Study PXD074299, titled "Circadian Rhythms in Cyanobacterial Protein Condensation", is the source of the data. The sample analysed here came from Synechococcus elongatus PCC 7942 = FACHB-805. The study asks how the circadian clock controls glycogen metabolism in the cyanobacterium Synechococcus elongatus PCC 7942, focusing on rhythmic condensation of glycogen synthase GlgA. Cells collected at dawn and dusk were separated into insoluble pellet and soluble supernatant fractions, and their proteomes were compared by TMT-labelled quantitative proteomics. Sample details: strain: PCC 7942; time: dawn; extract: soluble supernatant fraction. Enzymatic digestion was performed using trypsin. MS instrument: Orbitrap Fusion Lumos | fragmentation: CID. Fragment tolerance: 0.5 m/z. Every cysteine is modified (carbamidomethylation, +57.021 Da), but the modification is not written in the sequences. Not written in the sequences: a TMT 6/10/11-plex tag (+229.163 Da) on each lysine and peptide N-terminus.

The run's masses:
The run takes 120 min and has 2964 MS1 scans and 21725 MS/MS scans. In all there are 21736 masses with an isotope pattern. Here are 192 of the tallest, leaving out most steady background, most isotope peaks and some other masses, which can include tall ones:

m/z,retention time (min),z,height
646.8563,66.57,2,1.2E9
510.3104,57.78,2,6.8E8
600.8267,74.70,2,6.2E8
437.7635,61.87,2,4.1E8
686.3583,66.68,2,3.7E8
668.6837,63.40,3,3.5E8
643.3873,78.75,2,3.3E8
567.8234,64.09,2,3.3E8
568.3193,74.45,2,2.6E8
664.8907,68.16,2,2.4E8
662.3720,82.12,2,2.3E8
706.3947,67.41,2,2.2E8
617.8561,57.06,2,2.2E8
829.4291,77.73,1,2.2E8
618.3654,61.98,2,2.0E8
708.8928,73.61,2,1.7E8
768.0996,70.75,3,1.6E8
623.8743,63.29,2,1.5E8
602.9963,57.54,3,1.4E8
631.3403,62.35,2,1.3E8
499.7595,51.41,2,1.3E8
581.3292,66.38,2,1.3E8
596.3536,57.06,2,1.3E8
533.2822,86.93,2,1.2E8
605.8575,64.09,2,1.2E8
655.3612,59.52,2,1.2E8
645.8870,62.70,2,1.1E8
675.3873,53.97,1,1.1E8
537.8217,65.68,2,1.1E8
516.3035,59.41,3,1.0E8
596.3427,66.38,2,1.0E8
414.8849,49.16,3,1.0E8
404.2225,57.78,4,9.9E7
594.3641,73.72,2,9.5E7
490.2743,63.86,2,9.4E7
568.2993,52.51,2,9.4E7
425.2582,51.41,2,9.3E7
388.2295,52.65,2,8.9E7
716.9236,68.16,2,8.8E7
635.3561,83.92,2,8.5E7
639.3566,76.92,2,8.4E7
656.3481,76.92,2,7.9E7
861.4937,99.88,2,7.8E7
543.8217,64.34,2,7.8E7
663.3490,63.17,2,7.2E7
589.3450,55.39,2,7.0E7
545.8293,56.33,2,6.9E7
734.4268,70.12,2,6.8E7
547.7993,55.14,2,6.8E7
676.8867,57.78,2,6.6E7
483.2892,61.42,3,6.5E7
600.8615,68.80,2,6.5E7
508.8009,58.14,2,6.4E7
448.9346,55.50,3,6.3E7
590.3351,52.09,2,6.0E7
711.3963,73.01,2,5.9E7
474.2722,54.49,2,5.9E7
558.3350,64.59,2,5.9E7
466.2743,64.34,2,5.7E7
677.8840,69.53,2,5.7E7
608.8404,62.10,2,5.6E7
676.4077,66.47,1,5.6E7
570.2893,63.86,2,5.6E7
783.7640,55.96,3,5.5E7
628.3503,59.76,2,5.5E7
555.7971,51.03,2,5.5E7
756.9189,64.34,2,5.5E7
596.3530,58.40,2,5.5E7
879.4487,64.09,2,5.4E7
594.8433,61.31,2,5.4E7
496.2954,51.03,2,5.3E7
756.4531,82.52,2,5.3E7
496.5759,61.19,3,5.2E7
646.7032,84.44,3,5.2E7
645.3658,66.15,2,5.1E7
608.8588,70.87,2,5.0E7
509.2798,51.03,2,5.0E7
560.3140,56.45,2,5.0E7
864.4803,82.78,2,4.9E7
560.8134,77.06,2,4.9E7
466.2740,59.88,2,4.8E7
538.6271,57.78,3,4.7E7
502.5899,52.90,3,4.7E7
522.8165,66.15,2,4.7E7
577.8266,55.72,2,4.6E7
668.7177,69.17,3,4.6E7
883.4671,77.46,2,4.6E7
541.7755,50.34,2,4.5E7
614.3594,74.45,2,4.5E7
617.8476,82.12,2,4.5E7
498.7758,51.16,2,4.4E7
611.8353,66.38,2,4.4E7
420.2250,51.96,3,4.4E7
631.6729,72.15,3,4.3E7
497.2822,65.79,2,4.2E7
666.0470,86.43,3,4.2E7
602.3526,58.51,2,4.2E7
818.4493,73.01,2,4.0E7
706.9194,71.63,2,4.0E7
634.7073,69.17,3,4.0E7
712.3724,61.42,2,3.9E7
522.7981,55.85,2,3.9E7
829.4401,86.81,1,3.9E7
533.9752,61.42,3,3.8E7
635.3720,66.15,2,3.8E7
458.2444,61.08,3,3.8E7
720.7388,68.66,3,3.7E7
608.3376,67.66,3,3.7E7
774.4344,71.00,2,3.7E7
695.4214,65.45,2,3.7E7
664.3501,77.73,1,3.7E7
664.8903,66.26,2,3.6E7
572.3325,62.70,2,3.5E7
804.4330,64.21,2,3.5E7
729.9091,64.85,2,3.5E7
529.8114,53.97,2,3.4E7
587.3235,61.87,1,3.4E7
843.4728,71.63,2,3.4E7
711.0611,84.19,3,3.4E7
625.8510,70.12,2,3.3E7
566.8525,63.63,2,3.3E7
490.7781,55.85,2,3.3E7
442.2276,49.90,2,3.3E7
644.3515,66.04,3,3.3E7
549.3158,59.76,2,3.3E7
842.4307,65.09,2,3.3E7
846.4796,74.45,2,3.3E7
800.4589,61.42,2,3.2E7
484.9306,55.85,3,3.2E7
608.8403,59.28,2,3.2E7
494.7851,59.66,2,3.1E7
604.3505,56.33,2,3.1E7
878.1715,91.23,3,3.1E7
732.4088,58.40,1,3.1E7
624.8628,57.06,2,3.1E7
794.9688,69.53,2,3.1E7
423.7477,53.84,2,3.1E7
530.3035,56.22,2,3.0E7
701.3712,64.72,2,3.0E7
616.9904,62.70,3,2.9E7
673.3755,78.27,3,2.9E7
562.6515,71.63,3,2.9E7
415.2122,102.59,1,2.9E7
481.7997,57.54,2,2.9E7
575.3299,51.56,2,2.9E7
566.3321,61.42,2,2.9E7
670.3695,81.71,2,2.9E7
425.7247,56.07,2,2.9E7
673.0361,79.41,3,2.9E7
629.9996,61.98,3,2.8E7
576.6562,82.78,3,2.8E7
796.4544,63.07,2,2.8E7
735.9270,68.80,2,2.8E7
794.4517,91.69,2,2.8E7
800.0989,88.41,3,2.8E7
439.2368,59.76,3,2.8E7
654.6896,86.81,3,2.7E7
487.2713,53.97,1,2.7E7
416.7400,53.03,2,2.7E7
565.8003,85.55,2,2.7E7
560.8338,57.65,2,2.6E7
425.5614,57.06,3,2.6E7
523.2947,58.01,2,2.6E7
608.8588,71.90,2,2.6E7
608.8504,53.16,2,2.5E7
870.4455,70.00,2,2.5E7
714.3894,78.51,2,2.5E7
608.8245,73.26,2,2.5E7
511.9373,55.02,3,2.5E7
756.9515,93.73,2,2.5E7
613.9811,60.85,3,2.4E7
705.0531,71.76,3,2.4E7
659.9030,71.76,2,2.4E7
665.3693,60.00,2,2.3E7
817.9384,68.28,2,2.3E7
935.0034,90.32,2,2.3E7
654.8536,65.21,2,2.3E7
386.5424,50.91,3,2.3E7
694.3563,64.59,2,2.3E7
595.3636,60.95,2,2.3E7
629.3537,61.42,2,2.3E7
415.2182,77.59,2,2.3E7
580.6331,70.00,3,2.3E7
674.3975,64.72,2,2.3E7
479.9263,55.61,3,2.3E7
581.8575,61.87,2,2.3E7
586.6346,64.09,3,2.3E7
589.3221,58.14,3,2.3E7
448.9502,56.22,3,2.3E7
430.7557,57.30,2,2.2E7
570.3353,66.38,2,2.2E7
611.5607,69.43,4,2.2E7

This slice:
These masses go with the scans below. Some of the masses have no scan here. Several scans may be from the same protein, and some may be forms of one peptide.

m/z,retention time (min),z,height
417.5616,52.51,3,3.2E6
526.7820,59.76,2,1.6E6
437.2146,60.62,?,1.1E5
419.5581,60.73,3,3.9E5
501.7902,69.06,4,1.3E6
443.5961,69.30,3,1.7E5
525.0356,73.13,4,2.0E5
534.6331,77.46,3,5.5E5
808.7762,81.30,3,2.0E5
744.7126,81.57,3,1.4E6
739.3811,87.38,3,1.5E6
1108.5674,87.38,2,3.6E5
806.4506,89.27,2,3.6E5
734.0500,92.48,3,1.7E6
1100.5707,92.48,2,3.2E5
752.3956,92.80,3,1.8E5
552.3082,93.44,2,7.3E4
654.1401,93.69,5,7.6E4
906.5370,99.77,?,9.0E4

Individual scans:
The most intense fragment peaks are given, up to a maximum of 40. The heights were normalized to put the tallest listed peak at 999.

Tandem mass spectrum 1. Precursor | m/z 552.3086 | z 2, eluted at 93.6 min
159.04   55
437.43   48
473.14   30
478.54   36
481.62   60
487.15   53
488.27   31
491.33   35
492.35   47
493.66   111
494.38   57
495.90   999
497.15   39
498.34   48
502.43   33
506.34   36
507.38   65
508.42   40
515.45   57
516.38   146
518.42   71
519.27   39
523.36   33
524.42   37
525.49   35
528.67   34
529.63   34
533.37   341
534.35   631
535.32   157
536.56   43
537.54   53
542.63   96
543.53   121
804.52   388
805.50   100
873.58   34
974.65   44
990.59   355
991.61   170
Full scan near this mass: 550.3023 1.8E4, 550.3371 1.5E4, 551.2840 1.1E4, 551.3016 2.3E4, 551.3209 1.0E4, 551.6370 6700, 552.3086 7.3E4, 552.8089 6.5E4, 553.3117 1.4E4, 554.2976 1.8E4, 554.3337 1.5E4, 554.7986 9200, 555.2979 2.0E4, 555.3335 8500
Potential peptides: unknown

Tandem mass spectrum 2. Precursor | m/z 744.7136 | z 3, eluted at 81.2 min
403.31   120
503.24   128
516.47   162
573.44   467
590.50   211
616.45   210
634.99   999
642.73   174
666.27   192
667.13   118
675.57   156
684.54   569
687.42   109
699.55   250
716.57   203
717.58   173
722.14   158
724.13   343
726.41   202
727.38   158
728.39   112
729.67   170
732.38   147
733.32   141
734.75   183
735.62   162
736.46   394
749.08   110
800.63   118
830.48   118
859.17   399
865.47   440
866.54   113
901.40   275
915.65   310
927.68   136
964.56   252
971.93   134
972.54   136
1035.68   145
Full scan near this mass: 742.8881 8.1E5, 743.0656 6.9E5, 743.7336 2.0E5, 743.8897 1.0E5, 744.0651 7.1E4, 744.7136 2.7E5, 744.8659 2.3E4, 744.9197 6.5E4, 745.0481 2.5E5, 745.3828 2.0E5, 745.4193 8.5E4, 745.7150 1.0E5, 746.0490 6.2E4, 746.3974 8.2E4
Potential peptides:
1) M(ox)LYM(ox)TPAQAVEYGLIDR, probability 99%
Peak annotations: y3 403.31, y4 516.47, y5 573.44, y6 736.46, y7 865.47, y8 964.56, y9 1035.68, y12^2+ 666.27, b5 901.40, b9^2+ 634.99, b10^2+ 684.54, b11^2+ 749.08, b12^2+ 830.48, b13^2+ 859.17, b14^2+ 915.65, b8-H2O^2+ 590.50, b10-H2O^2+ 675.57, y7 M+1 866.54

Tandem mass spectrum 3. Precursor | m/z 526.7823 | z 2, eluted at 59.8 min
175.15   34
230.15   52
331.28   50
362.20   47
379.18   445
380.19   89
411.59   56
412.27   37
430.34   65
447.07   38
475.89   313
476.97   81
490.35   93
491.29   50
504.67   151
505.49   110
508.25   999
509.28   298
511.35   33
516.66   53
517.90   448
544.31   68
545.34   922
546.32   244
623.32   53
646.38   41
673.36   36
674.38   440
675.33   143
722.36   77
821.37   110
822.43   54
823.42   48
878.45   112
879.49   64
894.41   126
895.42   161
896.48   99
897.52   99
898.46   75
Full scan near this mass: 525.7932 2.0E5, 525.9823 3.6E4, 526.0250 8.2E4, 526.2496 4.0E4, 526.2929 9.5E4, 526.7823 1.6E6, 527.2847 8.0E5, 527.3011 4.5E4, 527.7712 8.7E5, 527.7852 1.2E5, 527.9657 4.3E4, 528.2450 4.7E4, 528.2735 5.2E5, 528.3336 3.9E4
Potential peptides:
1) TVDEFGR, probability 99%
Peak annotations: y1 175.15, y3 379.18, y4 508.25, y5 623.32, y6 722.36, b1 331.28, b2 430.34, b3 545.34, b4 674.38, b5 821.37, b6 878.45, y3-NH3 362.20, b2-H2O 412.27, a4 646.38, parent-H2O^2+ 517.90, y3 M+1 380.19, y4 M+1 509.28, b3 M+1 546.32, b4 M+1 675.33, b5 M+1 822.43, b6 M+1 879.49

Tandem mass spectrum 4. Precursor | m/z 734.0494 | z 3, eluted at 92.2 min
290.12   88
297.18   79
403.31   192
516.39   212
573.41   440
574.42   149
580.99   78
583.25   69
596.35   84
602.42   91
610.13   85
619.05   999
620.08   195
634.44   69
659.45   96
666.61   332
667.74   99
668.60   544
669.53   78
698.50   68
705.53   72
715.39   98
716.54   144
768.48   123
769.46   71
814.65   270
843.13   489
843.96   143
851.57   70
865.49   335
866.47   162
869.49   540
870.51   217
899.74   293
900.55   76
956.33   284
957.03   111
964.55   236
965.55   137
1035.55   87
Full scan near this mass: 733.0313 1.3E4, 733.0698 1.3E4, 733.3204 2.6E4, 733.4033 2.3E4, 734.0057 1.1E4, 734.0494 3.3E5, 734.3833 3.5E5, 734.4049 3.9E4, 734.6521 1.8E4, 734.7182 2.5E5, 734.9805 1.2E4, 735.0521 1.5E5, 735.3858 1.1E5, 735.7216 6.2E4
Against scan 2, the neutral mass is about 31.99 Da lighter. Shared peaks include that scan's y3, y4, y5, y7, y8, y9 and y12^2+. Shifted by that mass, divided by the ion's charge: that scan's b5 to 869.49, b9^2+ to 619.05, b10^2+ to 668.60, b12^2+ to 814.65, b13^2+ to 843.13.
Potential peptides:
1) MLYMTPAQAVEYGLIDR, probability 99%
Peak annotations: y2 290.12, y3 403.31, y4 516.39, y5 573.41, y7 865.49, y8 964.55, y9 1035.55, y12^2+ 666.61, b4 768.48, b5 869.49, b8^2+ 583.25, b9^2+ 619.05, b10^2+ 668.60, b12^2+ 814.65, b13^2+ 843.13, b14^2+ 899.74, b15^2+ 956.33, b5-H2O 851.57, b10-H2O^2+ 659.45, y5 M+1 574.42, b4 M+1 769.46, y7 M+1 866.47, b5 M+1 870.51, y8 M+1 965.55

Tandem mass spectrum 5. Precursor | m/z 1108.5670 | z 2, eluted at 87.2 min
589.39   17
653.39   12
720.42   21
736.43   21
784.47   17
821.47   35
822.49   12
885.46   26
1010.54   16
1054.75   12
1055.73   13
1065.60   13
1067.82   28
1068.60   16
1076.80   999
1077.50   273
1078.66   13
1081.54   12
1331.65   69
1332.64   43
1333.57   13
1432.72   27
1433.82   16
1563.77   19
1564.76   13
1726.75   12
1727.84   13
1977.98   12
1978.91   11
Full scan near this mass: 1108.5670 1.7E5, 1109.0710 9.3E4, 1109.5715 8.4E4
Potential peptides:
1) M(ox)LYMTPAQAVEYGLIDR, probability 90%
Peak annotations: y6 736.43, y12 1331.65, y13 1432.72, b3 653.39, b5 885.46, y12 M+1 1332.64, y13 M+1 1433.82

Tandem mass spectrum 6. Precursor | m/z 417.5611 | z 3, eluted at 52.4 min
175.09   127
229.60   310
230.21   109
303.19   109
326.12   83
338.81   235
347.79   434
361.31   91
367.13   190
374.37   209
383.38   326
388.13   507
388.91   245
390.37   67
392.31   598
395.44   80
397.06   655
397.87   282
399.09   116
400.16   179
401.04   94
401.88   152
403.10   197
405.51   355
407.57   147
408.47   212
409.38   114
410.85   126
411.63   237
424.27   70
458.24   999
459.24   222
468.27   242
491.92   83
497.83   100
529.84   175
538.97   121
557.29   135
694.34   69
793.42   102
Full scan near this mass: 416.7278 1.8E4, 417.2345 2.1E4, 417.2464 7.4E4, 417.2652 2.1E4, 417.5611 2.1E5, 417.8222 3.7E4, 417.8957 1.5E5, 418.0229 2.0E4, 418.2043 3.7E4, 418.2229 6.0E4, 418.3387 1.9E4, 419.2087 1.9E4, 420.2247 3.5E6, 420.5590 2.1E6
Potential peptides:
1) HTPEVPADR, probability 99%
Peak annotations: y1 175.09, y3 361.31, y4 458.24, y4^2+ 229.60, y5 557.29, y7^2+ 392.31, b1 367.13, b2 468.27, b4 694.34, b4^2+ 347.79, b5 793.42, b5^2+ 397.06, b8^2+ 538.97, y7-H2O^2+ 383.38, b4-H2O^2+ 338.81, b5-H2O^2+ 388.13, b8-H2O^2+ 529.84, parent-H2O^3+ 411.63, y4 M+1 459.24

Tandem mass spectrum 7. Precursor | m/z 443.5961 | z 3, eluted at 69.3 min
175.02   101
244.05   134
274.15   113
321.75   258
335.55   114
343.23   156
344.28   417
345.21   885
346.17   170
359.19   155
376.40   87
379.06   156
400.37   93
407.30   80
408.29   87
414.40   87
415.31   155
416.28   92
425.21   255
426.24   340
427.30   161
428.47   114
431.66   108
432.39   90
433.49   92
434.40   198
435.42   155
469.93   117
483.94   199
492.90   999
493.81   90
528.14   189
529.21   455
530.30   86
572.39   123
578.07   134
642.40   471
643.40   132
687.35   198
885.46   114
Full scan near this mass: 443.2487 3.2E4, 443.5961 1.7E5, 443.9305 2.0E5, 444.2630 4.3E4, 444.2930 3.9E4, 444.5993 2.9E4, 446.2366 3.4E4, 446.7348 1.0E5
Potential peptides:
1) GELIDQVAVR, probability 99%
Peak annotations: y1 175.02, y2 274.15, y3 345.21, y5 572.39, y6 687.35, y6^2+ 344.28, b3 529.21, b4 642.40, b6 885.46, b7^2+ 492.90, b9^2+ 578.07, y4-H2O 426.24, b6-H2O^2+ 434.40, b7-H2O^2+ 483.94, b3 M+1 530.30, b4 M+1 643.40

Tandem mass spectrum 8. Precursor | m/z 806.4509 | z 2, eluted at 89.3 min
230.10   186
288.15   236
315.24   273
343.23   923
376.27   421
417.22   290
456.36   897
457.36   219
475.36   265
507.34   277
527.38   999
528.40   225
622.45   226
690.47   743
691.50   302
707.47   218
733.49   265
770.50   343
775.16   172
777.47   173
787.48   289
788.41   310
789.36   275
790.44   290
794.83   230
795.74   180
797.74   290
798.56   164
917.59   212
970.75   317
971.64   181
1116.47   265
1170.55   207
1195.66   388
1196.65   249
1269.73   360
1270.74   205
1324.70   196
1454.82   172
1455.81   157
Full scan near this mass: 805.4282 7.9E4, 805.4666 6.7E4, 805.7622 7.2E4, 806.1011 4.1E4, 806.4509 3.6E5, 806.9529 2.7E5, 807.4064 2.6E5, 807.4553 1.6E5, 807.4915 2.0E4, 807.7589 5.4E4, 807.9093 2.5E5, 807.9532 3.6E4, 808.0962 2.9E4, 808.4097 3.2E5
Potential peptides:
1) IVTNLFYDELR, probability 99%
Peak annotations: y2 288.15, y3 417.22, y9 1170.55, y10 1269.73, b1 343.23, b5 770.50, b6 917.59, b8 1195.66, b9 1324.70, a1 315.24, parent-H2O^2+ 797.74, b8 M+1 1196.65, y10 M+1 1270.74

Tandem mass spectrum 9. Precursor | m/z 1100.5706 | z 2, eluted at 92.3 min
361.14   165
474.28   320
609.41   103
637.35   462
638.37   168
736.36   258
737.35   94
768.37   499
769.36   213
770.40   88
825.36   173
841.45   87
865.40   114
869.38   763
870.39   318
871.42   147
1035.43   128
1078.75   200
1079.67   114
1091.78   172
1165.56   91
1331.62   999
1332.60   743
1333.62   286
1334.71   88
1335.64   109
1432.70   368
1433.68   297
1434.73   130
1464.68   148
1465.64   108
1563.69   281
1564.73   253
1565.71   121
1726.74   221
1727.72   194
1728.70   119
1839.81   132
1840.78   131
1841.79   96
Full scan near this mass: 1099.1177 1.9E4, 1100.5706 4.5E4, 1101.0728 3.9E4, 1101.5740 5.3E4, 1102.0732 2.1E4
Same neutral mass as scan 4, at another charge and at about the same time. Recurring here: that scan's b4, b5, y7 and y9.
Potential peptides:
1) MLYMTPAQAVEYGLIDR, probability 99%
Peak annotations: y6 736.36, y7 865.40, y9 1035.43, y12 1331.62, y13 1432.70, y14 1563.69, y15 1726.74, y16 1839.81, b1 361.14, b2 474.28, b3 637.35, b4 768.37, b5 869.38, b8 1165.56, b10 1335.64, b11 1464.68, a5 841.45, parent-H2O^2+ 1091.78, b3 M+1 638.37, y6 M+1 737.35, b4 M+1 769.36, b5 M+1 870.39, y12 M+1 1332.60, y13 M+1 1433.68, b11 M+1 1465.64, y14 M+1 1564.73, y15 M+1 1727.72, y16 M+1 1840.78

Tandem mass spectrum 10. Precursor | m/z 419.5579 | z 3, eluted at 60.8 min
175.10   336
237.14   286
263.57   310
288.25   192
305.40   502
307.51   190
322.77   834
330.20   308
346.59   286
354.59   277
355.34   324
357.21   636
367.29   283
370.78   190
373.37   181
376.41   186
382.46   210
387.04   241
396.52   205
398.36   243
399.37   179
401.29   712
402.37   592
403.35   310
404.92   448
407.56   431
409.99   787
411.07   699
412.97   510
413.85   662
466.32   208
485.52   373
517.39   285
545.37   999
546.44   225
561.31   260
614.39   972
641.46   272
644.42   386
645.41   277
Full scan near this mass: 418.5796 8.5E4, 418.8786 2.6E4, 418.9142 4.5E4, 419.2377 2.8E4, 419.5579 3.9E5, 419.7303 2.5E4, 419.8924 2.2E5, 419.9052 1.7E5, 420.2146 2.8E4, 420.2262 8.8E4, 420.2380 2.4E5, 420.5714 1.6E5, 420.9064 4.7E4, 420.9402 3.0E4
Potential peptides:
1) TWVDDHVR, probability 90%
Peak annotations: y1 175.10, y4^2+ 263.57, y5 641.46, y6^2+ 370.78, b2 517.39, parent-H2O^3+ 413.85

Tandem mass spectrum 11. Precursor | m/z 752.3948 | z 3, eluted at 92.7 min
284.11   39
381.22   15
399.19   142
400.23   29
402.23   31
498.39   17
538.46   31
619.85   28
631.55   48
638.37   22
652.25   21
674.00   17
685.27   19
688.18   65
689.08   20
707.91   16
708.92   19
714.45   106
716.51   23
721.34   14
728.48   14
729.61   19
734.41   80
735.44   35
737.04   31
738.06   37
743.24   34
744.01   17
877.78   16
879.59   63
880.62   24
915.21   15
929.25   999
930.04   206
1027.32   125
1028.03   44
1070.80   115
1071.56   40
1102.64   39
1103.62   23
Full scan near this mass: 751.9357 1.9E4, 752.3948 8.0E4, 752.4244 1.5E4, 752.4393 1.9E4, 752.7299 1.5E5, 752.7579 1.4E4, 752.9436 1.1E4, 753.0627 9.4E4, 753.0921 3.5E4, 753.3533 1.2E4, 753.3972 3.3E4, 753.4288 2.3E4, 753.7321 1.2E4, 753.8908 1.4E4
Potential peptides:
1) FVEEFGHWLQPSAVPVSP, probability 90%
Peak annotations: y4 399.19, b4 734.41, b7^2+ 538.46, b8^2+ 631.55, b13^2+ 879.59, b14^2+ 929.25, b16^2+ 1027.32, b17^2+ 1070.80, y3-H2O 284.11, y7-H2O 638.37, b4-H2O 716.51, y4 M+1 400.23

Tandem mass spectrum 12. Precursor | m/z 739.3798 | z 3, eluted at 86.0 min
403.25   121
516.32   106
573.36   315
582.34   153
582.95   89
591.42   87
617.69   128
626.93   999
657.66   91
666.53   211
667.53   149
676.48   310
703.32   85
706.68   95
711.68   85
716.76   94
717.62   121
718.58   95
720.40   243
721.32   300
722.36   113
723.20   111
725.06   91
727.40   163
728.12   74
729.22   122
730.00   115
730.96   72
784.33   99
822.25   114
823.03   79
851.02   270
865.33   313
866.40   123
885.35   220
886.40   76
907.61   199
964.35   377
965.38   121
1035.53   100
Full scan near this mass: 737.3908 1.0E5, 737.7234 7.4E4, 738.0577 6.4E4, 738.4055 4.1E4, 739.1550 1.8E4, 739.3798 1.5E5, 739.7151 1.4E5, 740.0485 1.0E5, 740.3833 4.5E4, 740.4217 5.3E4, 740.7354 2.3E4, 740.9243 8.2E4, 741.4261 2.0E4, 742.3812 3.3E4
Against scan 2, this peptide measures about 16.00 Da lighter. Recurring here: that scan's y3, y4, y5, y7 and y12^2+. Moved by the same mass, divided by the ion's charge: that scan's b5 to 885.35, b9^2+ to 626.93, b10^2+ to 676.48, b12^2+ to 822.25, b13^2+ to 851.02.
Potential peptides:
1) MLYM(ox)TPAQAVEYGLIDR, probability 50%
2) M(ox)LYMTPAQAVEYGLIDR, probability 45%
Peak annotations, assuming the first: y3 403.25, y4 516.32, y5 573.36, y7 865.33, y12^2+ 666.53, y13^2+ 716.76, b4 784.33, b5 885.35, b8^2+ 591.42, b9^2+ 626.93, b10^2+ 676.48, b12^2+ 822.25, b13^2+ 851.02, b14^2+ 907.61, y10^2+ or b8-H2O^2+ 582.34, y11^2+ or b9-H2O^2+ 617.69, y8 or b15^2+ 964.35, y9 or b7-H2O 1035.53, y7 M+1 866.40, b5 M+1 886.40

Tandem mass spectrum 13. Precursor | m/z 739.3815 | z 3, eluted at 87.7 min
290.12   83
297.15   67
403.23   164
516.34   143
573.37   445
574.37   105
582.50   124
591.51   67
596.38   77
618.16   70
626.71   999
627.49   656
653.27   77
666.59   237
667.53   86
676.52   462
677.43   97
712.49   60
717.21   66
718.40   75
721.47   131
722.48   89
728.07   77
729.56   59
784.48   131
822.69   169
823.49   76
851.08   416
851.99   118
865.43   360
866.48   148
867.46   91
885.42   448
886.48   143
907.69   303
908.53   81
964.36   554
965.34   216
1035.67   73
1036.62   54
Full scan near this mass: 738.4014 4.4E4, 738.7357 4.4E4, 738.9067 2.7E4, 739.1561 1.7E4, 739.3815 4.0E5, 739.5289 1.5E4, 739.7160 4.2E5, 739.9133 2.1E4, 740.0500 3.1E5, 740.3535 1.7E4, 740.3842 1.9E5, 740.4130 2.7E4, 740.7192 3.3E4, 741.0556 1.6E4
Against scan 2, the neutral mass is about 16.00 Da lighter. The peaks in common include that scan's y3, y4, y5, y7, y9 and y12^2+. Shifted by that mass, divided by the ion's charge: scan 2's b5 to 885.42, b9^2+ to 626.71, b10^2+ to 676.52, b12^2+ to 822.69, b13^2+ to 851.08.
Potential peptides:
1) M(ox)LYMTPAQAVEYGLIDR, probability 80%
2) MLYM(ox)TPAQAVEYGLIDR, probability 20%
Peak annotations, assuming the first: y2 290.12, y3 403.23, y4 516.34, y5 573.37, y7 865.43, y9 1035.67, y12^2+ 666.59, y13^2+ 717.21, b3 653.27, b4 784.48, b5 885.42, b8^2+ 591.51, b9^2+ 626.71, b10^2+ 676.52, b12^2+ 822.69, b13^2+ 851.08, b14^2+ 907.69, y6-H2O 718.40, y10^2+ or b8-H2O^2+ 582.50, y8 or b15^2+ 964.36, y5 M+1 574.37, y7 M+1 866.48, b5 M+1 886.48, y9 M+1 1036.62

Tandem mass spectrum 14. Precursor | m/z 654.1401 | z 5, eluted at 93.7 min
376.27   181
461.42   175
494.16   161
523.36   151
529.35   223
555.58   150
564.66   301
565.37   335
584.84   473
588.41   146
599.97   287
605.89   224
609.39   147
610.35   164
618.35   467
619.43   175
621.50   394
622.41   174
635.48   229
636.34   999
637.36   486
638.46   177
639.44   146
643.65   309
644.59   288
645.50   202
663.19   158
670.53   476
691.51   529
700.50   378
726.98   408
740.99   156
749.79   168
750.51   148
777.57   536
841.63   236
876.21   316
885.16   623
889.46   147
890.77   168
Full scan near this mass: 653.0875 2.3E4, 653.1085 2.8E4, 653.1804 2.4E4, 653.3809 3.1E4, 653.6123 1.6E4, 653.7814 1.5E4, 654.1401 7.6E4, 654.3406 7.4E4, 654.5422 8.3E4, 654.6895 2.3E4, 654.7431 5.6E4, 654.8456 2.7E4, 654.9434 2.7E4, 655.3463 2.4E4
Potential peptides:
1) DRGELEQALASVSQTITQLEQHQHYR, probability 90%
Peak annotations: y11^2+ 726.98, y12^2+ 777.57, y13^2+ 841.63, y14^2+ 885.16, b7^2+ 529.35, b9^2+ 621.50, b11^2+ 700.50

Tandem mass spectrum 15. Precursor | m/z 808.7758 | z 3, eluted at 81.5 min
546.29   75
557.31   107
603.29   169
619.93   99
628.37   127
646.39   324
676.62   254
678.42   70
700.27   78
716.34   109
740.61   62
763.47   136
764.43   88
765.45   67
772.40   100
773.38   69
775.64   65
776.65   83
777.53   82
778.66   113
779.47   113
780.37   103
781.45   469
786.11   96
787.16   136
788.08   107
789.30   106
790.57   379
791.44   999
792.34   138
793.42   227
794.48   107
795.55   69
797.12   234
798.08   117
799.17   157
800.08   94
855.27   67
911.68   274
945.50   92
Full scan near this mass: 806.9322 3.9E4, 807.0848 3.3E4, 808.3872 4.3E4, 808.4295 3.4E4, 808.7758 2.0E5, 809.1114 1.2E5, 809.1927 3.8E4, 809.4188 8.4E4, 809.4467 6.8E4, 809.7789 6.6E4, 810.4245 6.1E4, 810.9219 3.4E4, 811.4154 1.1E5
Potential peptides:
1) QALAQQIQQLQTQLGDQQR, probability 90%
Peak annotations: y4 546.29, y5 603.29, y6 716.34, y8 945.50, y13^2+ 778.66, b9^2+ 619.93, b10^2+ 676.62, b11^2+ 740.61, b12^2+ 791.44, b13^2+ 855.27, b14^2+ 911.68

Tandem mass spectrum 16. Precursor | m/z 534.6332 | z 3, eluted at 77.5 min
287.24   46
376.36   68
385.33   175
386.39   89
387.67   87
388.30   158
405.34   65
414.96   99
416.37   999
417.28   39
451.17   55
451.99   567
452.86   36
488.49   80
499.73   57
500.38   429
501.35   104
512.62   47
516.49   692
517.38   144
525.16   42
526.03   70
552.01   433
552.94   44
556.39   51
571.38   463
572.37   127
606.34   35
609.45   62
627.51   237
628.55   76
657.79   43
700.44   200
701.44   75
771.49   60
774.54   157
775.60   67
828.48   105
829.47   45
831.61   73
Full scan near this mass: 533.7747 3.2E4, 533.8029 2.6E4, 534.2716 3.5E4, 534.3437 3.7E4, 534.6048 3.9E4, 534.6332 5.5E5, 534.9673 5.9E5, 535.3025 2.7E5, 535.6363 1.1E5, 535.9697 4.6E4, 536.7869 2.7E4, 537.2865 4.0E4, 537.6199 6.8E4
Potential peptides:
1) AAIAAFGAEADPLR, probability 99%
Peak annotations: y3 385.33, y4 500.38, y5 571.38, y6 700.44, y7 771.49, y8 828.48, y8^2+ 414.96, y9^2+ 488.49, b4 556.39, b5 627.51, b6 774.54, b7 831.61, b7^2+ 416.37, b8^2+ 451.99, b9^2+ 516.49, b10^2+ 552.01, y4 M+1 501.35, y5 M+1 572.37, b5 M+1 628.55, y6 M+1 701.44, b6 M+1 775.60, y8 M+1 829.47

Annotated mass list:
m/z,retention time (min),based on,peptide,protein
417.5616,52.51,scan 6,HTPEVPADR,dimethylallyltranstransferase (Q31Q61)
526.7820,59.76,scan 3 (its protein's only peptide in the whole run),TVDEFGR,hliA (rests on one peptide)
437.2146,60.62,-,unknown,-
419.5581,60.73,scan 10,TWVDDHVR,Gluconokinase (Q31RY9)
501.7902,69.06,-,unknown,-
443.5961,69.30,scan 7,GELIDQVAVR,Bacterial nucleoid protein Hbs (Q31KZ1)
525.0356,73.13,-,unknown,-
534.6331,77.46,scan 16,AAIAAFGAEADPLR,dimethylallyltranstransferase (Q31Q61)
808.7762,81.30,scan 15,QALAQQIQQLQTQLGDQQR,Nuclease SbcCD subunit C (Q54762)
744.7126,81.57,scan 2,M(ox)LYM(ox)TPAQAVEYGLIDR,clpR
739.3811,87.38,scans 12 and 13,M(ox)LYMTPAQAVEYGLIDR (site uncertain),clpR
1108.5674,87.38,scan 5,M(ox)LYMTPAQAVEYGLIDR,clpR
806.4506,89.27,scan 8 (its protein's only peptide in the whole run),IVTNLFYDELR,Sigma-24 (FecI-like) (Q31LW6) (rests on one peptide)
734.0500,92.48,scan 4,MLYMTPAQAVEYGLIDR,clpR
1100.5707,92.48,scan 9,MLYMTPAQAVEYGLIDR,clpR
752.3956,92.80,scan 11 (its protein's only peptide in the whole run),FVEEFGHWLQPSAVPVSP,tgt (rests on one peptide)
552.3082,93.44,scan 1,unknown,-
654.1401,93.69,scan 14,DRGELEQALASVSQTITQLEQHQHYR,Nuclease SbcCD subunit C (Q54762)
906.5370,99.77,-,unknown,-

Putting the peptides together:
- Scans 6 and 16: 2 peptides of dimethylallyltranstransferase (Synpcc7942_0776, Q31Q61). These scans cover residues 134-142 and 277-290 of its 301 residues.
- Scans 14 and 15: 2 peptides of Nuclease SbcCD subunit C (Synpcc7942_2563, Q54762). These scans cover residues 248-266 and 429-454 of its 1000 residues.